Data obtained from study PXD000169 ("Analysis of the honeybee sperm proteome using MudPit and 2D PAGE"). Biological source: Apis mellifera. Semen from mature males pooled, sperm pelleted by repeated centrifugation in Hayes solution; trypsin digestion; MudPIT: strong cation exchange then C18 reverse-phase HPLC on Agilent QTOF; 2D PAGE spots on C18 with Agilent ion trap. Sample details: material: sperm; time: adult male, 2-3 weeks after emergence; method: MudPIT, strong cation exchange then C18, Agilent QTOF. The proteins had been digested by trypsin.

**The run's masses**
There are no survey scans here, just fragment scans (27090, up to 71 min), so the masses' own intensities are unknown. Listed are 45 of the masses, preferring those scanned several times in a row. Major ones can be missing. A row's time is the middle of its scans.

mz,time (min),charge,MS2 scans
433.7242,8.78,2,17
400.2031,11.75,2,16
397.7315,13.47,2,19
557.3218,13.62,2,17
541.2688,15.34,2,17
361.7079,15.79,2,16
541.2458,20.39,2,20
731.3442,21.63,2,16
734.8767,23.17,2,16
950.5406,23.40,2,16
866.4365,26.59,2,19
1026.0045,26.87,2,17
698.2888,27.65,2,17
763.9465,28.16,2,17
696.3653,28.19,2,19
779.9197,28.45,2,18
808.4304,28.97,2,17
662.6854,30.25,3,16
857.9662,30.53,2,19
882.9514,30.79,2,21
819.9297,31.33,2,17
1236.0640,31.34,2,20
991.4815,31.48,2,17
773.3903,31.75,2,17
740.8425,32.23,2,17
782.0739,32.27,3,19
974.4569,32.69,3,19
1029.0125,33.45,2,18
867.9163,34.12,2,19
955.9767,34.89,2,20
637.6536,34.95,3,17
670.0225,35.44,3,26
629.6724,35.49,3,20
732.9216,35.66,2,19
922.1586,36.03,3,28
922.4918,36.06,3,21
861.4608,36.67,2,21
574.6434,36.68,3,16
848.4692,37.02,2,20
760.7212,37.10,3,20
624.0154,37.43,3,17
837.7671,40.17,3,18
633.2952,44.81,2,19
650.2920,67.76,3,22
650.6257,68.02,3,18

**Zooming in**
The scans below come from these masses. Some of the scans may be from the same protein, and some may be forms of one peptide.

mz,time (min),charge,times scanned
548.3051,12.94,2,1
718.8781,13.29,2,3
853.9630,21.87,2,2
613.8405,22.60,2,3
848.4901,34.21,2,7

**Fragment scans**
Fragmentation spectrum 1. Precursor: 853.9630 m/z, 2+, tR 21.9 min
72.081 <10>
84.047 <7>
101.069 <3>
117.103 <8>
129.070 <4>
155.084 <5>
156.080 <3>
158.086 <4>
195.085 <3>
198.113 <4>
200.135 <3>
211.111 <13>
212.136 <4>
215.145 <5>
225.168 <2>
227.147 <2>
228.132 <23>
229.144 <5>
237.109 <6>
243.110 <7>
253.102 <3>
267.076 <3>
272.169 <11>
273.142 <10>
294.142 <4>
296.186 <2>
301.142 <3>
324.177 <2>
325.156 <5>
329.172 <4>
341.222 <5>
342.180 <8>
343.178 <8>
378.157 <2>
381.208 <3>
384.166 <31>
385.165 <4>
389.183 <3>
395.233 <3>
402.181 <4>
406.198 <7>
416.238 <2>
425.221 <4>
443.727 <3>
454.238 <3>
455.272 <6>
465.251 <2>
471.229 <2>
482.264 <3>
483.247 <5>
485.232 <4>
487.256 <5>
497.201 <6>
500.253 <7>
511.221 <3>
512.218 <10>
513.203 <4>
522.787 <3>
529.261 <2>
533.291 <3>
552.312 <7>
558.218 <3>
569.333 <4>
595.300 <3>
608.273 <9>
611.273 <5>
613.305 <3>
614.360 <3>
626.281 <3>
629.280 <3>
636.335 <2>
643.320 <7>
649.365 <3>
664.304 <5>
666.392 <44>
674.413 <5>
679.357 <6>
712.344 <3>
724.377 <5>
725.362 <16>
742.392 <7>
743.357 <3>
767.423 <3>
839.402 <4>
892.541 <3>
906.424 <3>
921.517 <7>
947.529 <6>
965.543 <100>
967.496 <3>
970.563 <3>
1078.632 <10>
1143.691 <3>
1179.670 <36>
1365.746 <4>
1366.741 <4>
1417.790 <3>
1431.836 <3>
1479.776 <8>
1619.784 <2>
Peak assignments: 72.08 (immonium V) | 84.05 (immonium Q-NH3) | 101.07 (immonium Q) | 200.14 (a2) | 211.11 (b2-NH3) | 228.13 (b2) | 243.11 (int. QN) | 272.17 (y2) | 324.18 (b3-H2O) | 325.16 (b3-NH3) | 342.18 (b3) | 384.17 (int. NWT-H2O) | 385.17 (int. NWT-H2O+i) | 395.23 (int. PPSL) | 402.18 (int. NWT) | 455.27 (y4-NH3) | 511.22 (b4-NH3) | 552.31 (y5-NH3) | 569.33 (y5) | 611.27 (b5-H2O) | 629.28 (b5) | 649.37 (y6-NH3) | 666.39 (y6) | 724.38 (b6-H2O) | 725.36 (b6-NH3) | 742.39 (b6) | 767.42 (y7) | 947.53 (y9-H2O) | 965.54 (y9) | 1078.63 (y10) | 1179.67 (y11) | 1365.75 (y12) | 1366.74 (y12+i) | 1417.79 (b13-H2O) | 1479.78 (y13)
Rank 1: VQNWTLPTTPPSLPR
Est. probability: 99%

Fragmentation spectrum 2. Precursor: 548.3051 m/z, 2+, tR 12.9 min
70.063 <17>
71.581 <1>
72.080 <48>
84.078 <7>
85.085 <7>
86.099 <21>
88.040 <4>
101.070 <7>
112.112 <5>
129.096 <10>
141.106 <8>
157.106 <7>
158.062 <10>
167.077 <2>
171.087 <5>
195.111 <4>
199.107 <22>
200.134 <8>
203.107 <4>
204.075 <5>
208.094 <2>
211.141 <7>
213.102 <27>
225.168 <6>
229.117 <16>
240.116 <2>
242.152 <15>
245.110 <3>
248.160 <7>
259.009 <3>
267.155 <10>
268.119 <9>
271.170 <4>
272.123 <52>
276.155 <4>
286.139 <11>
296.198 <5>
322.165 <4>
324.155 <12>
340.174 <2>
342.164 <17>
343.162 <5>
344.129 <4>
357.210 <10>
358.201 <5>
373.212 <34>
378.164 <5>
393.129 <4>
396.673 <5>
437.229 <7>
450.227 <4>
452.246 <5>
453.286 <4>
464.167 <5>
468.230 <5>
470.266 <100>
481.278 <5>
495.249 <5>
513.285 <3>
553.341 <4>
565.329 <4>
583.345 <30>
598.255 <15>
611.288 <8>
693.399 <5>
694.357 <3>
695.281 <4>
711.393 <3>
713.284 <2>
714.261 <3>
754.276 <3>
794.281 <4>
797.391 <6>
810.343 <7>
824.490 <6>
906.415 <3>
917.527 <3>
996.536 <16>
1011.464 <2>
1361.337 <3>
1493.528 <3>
Peak assignments: 70.06 (immonium P) | 72.08 (immonium V) | 84.08 (immonium K-NH3) | 86.10 (immonium L/I) | 88.04 (immonium D) | 101.07 (immonium Q) | 195.11 (int. PP) | 211.14 (int. LP) | 229.12 (int. DL) | 242.15 (int. LQ) | 272.12 (b3) | 276.16 (y2) | 286.14 (int. GDL) | 324.16 (int. PPE) | 373.21 (y3) | 452.25 (y4-H2O) | 470.27 (y4) | 495.25 (b5-H2O) | 565.33 (y5-H2O) | 583.35 (y5) | 693.40 (y6-H2O) | 711.39 (y6) | 824.49 (y7) | 996.54 (y9)
Rank 1: VGDLQLPPEK
Est. probability: 99%

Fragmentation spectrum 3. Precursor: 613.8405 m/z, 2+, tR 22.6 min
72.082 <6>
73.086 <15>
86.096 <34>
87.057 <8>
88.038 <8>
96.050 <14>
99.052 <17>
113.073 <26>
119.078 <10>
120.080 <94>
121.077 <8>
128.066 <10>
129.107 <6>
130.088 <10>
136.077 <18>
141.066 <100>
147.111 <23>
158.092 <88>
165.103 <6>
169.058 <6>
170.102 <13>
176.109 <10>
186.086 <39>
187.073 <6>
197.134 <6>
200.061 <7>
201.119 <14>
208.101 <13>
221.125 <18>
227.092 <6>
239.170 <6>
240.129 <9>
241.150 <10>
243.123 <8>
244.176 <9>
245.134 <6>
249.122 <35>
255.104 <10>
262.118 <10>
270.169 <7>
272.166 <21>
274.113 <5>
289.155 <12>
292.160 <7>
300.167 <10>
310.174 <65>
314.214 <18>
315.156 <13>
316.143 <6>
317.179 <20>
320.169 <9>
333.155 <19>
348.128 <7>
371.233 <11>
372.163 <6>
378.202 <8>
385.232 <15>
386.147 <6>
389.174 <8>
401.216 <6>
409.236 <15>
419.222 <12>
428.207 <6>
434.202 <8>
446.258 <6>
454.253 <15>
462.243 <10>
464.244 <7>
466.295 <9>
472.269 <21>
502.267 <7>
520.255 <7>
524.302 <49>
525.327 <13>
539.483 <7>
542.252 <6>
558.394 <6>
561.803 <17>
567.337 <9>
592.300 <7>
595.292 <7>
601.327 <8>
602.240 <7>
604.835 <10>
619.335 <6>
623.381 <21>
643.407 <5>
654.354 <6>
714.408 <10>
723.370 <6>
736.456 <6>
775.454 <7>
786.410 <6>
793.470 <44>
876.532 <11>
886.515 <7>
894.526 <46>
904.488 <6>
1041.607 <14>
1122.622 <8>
Peak assignments: 72.08 (immonium V) | 86.10 (immonium L/I) | 87.06 (a1) | 120.08 (immonium F) | 130.09 (y1-NH3) | 136.08 (immonium Y) | 147.11 (y1) | 158.09 (a2) | 169.06 (b2-NH3) | 186.09 (b2) | 201.12 (int. VT) | 221.13 (int. FT-CO) | 249.12 (int. FT) | 292.16 (y2-H2O) | 310.17 (y2) | 333.16 (b3) | 371.23 (int. TGLV) | 378.20 (int. TIY) | 419.22 (int. FTGL) | 434.20 (b4) | 524.30 (y4) | 604.84 (parent-H2O(2+)) | 623.38 (y5) | 736.46 (y6) | 775.45 (y7-H2O) | 786.41 (b8-H2O) | 793.47 (y7) | 876.53 (y8-H2O) | 894.53 (y8) | 1041.61 (y9)
Rank 1: NAFTGLVTIYK
Est. probability: 99%

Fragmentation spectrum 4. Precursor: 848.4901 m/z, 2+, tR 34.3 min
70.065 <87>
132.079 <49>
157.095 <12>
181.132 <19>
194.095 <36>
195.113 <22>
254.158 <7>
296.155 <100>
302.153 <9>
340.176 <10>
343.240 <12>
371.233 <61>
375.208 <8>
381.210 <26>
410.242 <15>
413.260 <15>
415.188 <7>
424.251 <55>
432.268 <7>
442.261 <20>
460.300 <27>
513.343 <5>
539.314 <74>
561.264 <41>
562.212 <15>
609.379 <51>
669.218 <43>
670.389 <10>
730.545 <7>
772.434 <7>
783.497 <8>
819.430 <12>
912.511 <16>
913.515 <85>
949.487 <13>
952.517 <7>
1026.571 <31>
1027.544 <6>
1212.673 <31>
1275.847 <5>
Peak assignments: 70.07 (immonium P) | 157.10 (int. GV) | 195.11 (int. PP) | 254.16 (b3-H2O) | 296.16 (int. PPT) | 371.23 (b4) | 413.26 (int. LWL) | 424.25 (y4-H2O) | 442.26 (y4) | 539.31 (y5) | 670.39 (b6) | 783.50 (b7) | 913.52 (y8) | 1026.57 (y9) | 1027.54 (b9-NH3) | 1212.67 (y10)
Rank 1: ITGVLWLNFLPPTPK
Est. probability: 90%

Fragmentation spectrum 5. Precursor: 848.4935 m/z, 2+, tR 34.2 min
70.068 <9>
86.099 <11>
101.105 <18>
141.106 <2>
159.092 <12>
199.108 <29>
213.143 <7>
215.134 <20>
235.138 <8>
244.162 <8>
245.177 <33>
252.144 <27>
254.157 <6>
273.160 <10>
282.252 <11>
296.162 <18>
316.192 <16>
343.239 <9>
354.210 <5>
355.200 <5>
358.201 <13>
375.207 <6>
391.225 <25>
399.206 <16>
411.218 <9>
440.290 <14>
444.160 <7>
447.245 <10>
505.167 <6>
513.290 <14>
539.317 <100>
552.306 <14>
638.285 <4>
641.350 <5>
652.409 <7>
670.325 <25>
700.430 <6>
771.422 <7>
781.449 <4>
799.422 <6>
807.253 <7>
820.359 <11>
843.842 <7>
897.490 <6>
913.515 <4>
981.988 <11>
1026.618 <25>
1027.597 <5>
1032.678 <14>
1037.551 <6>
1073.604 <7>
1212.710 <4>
Peak assignments: 70.07 (immonium P) | 86.10 (immonium L/I) | 101.11 (immonium K) | 159.09 (immonium W) | 215.13 (b2) | 244.16 (y2) | 254.16 (b3-H2O) | 296.16 (int. PPT) | 375.21 (int. LNF) | 391.23 (y7-H2O(2+)) | 539.32 (y5) | 652.41 (y6) | 781.45 (y7-H2O) | 897.49 (b8) | 913.52 (y8) | 1026.62 (y9) | 1027.60 (b9-NH3) | 1212.71 (y10)
Rank 1: ITGVLWLNFLPPTPK
Est. probability: 99%

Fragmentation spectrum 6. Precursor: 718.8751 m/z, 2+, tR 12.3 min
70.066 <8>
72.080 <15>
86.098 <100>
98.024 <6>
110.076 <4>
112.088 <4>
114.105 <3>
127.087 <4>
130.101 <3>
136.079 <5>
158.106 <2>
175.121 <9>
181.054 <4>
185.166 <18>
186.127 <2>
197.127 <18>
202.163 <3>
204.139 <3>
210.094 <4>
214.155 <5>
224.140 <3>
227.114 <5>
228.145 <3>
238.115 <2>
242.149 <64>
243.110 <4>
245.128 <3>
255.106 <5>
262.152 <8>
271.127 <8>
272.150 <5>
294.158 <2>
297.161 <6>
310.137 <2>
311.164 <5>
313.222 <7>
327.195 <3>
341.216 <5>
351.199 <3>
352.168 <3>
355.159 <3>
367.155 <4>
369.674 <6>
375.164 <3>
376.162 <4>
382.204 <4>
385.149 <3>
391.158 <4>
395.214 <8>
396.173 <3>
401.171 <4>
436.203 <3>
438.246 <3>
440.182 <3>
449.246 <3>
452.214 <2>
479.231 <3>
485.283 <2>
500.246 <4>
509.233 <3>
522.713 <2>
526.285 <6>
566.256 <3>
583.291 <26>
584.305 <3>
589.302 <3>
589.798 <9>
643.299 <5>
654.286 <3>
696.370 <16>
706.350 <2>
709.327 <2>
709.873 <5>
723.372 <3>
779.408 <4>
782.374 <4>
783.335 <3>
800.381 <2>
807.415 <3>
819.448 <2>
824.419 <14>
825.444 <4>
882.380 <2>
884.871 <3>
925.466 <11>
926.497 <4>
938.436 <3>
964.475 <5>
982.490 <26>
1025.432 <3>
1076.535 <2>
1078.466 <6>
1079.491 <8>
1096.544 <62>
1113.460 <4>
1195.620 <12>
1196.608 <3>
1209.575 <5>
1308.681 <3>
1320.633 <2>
Peak assignments: 72.08 (immonium V) | 86.10 (immonium L/I) | 112.09 (immonium R-NH3) | 175.12 (y1) | 214.16 (a3) | 224.14 (b3-H2O) | 242.15 (b3) | 245.13 (y2-NH3) | 262.15 (y2) | 313.22 (a4) | 341.22 (b4) | 438.25 (b5-NH3) | 509.23 (y4-NH3) | 566.26 (y5-NH3) | 583.29 (y5) | 589.30 (y11-H2O(2+)) | 589.80 (y11-NH3(2+)) | 696.37 (y6) | 709.87 (parent-H2O(2+)) | 723.37 (b8-H2O) | 807.42 (y7-NH3) | 824.42 (y7) | 925.47 (y8) | 964.48 (y9-H2O) | 982.49 (y9) | 1079.49 (y10-NH3) | 1096.54 (y10) | 1195.62 (y11) | 1196.61 (y11+i) | 1308.68 (y12)
Rank 1: GALVNGTQLGTYSR
Est. probability: 99%

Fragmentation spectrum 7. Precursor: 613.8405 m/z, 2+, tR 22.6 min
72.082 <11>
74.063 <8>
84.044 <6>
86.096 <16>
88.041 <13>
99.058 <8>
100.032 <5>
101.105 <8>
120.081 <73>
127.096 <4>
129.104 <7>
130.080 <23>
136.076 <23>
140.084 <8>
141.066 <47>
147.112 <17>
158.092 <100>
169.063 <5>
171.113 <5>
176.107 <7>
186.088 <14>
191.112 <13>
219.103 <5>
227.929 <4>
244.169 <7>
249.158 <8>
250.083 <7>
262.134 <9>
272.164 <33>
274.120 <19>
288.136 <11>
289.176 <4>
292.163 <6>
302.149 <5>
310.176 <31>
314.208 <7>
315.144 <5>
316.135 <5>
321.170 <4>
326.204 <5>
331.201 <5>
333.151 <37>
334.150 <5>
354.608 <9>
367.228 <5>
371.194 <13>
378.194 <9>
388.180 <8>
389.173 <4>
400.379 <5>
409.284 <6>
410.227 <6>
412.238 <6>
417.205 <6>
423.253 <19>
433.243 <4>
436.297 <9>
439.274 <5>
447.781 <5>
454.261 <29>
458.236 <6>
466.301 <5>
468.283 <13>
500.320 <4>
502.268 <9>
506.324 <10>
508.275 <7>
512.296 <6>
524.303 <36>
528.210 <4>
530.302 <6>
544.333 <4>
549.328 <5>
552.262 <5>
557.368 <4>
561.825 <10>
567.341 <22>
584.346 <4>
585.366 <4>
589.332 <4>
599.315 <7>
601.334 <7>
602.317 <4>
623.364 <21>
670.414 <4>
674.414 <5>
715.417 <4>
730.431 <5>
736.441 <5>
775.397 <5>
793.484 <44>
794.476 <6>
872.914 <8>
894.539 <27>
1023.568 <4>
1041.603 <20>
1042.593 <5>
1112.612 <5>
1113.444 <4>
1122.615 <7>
The same precursor as scan 3 and at about the same time. Shared peaks include scan 3's b3, y1, y2, y4, y6, y7, y8 and y9.
Peak assignments: 72.08 (immonium V) | 86.10 (immonium L/I) | 101.11 (immonium K) | 120.08 (immonium F) | 129.10 (y1-H2O) | 136.08 (immonium Y) | 147.11 (y1) | 158.09 (a2) | 169.06 (b2-NH3) | 171.11 (int. GL) | 186.09 (b2) | 292.16 (y2-H2O) | 310.18 (y2) | 314.21 (int. LVT) | 315.14 (b3-H2O) | 316.14 (b3-NH3) | 333.15 (b3) | 334.15 (b3+i) | 378.19 (int. TIY) | 423.25 (y3) | 447.78 (y8(2+)) | 512.30 (y9-H2O(2+)) | 524.30 (y4) | 623.36 (y5) | 736.44 (y6) | 793.48 (y7) | 794.48 (y7+i) | 894.54 (y8) | 1023.57 (y9-H2O) | 1041.60 (y9) | 1042.59 (y9+i) | 1112.61 (y10)
Rank 1: NAFTGLVTIYK
Est. probability: 99%

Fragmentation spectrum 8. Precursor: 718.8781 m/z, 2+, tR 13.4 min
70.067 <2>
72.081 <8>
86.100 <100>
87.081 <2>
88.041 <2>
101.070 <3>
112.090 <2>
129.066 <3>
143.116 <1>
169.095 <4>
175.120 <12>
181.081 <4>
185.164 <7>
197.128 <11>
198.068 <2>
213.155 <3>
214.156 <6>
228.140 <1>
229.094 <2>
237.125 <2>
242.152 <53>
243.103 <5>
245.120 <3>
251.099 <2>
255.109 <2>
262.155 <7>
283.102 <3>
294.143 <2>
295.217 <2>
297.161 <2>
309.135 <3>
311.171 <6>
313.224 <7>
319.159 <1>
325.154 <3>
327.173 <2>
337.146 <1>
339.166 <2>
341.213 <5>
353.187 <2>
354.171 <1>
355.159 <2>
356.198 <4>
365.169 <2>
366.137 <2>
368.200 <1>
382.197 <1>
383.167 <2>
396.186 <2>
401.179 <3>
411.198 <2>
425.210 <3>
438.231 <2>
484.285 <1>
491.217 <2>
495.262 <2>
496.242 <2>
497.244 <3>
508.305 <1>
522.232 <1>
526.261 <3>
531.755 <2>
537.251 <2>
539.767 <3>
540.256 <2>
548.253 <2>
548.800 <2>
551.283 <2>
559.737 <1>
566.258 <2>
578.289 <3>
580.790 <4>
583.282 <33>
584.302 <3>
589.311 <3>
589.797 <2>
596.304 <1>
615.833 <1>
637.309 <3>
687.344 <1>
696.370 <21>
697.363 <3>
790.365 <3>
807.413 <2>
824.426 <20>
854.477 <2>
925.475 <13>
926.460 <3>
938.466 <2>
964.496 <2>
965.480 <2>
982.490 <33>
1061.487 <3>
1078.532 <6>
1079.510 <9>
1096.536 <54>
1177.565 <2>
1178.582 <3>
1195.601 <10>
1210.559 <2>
The same precursor as scan 6. The peaks in common include scan 6's y2, y5, y6, y7, y8, y9, y10 and y11.
Peak assignments: 72.08 (immonium V) | 101.07 (a2) | 112.09 (immonium R-NH3) | 129.07 (b2) | 175.12 (y1) | 214.16 (a3) | 242.15 (b3) | 245.12 (y2-NH3) | 251.10 (int. YS) | 262.16 (y2) | 313.22 (a4) | 341.21 (b4) | 401.18 (int. NGTQ) | 425.21 (y3) | 438.23 (b5-NH3) | 495.26 (b6-NH3) | 526.26 (y4) | 539.77 (y10-H2O(2+)) | 540.26 (y10-NH3(2+)) | 566.26 (y5-NH3) | 583.28 (y5) | 589.31 (y11-H2O(2+)) | 589.80 (y11-NH3(2+)) | 596.30 (b7-NH3) | 696.37 (y6) | 697.36 (y6+i) | 807.41 (y7-NH3) | 824.43 (y7) | 854.48 (b9) | 925.48 (y8) | 964.50 (y9-H2O) | 965.48 (y9-NH3) | 982.49 (y9) | 1078.53 (y10-H2O) | 1079.51 (y10-NH3) | 1096.54 (y10) | 1177.57 (y11-H2O) | 1178.58 (y11-NH3) | 1195.60 (y11)
Rank 1: GALVNGTQLGTYSR
Est. probability: 99%

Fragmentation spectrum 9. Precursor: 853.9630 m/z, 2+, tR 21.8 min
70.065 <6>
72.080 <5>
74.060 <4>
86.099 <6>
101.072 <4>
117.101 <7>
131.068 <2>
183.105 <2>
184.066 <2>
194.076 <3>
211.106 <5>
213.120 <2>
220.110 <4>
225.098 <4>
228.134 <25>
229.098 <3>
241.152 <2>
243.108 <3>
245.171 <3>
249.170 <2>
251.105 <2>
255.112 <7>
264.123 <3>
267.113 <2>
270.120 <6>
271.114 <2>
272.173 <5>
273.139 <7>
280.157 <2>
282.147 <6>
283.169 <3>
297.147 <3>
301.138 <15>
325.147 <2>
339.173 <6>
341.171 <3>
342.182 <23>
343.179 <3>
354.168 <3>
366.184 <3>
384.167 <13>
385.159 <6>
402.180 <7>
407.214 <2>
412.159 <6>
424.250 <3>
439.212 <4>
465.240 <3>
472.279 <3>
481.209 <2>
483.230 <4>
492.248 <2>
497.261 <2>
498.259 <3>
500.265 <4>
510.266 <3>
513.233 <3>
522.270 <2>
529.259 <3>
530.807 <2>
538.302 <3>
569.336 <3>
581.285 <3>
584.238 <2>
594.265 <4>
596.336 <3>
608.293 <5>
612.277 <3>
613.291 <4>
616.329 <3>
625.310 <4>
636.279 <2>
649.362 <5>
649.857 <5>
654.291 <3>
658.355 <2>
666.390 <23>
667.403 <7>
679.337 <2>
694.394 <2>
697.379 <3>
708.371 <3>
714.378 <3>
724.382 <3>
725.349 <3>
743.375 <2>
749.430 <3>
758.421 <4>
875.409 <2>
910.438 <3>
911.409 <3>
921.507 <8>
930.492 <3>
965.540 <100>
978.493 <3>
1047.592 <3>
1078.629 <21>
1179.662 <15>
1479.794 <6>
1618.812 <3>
Same precursor as scan 1 and at about the same time. Recurring here: scan 1's b3, y2, y5, y6, y9, y10, y11 and y13.
Peak assignments: 70.07 (immonium P) | 72.08 (immonium V) | 74.06 (immonium T) | 86.10 (immonium L/I) | 101.07 (immonium Q) | 211.11 (b2-NH3) | 228.13 (b2) | 243.11 (int. QN) | 272.17 (y2) | 282.15 (int. PPS) | 325.15 (b3-NH3) | 342.18 (b3) | 343.18 (b3+i) | 384.17 (int. NWT-H2O) | 402.18 (int. NWT) | 472.28 (y4) | 530.81 (y10-H2O(2+)) | 569.34 (y5) | 581.29 (int. PTTPPS) | 612.28 (b5-NH3) | 649.36 (y6-NH3) | 666.39 (y6) | 667.40 (y6+i) | 724.38 (b6-H2O) | 725.35 (b6-NH3) | 749.43 (y7-H2O) | 965.54 (y9) | 1078.63 (y10) | 1179.66 (y11) | 1479.79 (y13)
Rank 1: VQNWTLPTTPPSLPR
Est. probability: 99%

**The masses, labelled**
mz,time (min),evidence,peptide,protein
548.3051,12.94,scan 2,VGDLQLPPEK,Mitochondrial 2-oxoglutarate/malate carrier protein-like (A0A7M7MTR5)
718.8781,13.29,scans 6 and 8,GALVNGTQLGTYSR,Mitochondrial 2-oxoglutarate/malate carrier protein-like (A0A7M7MTR5)
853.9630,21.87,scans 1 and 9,VQNWTLPTTPPSLPR,Mitochondrial 2-oxoglutarate/malate carrier protein-like (A0A7M7MTR5)
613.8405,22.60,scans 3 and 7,NAFTGLVTIYK,Mitochondrial 2-oxoglutarate/malate carrier protein-like (A0A7M7MTR5)
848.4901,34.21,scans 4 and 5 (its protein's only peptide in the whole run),ITGVLWLNFLPPTPK,Uncharacterized protein LOC551381 (A0A7M7RAL9) (rests on one peptide)

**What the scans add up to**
- Scans 1, 2, 3, 6, 7, 8 and 9: 4 peptides of Mitochondrial 2-oxoglutarate/malate carrier protein-like (LOC413294, A0A7M7MTR5). These scans cover residues 98-107, 113-123, 141-154 and 197-211 of its 262 residues.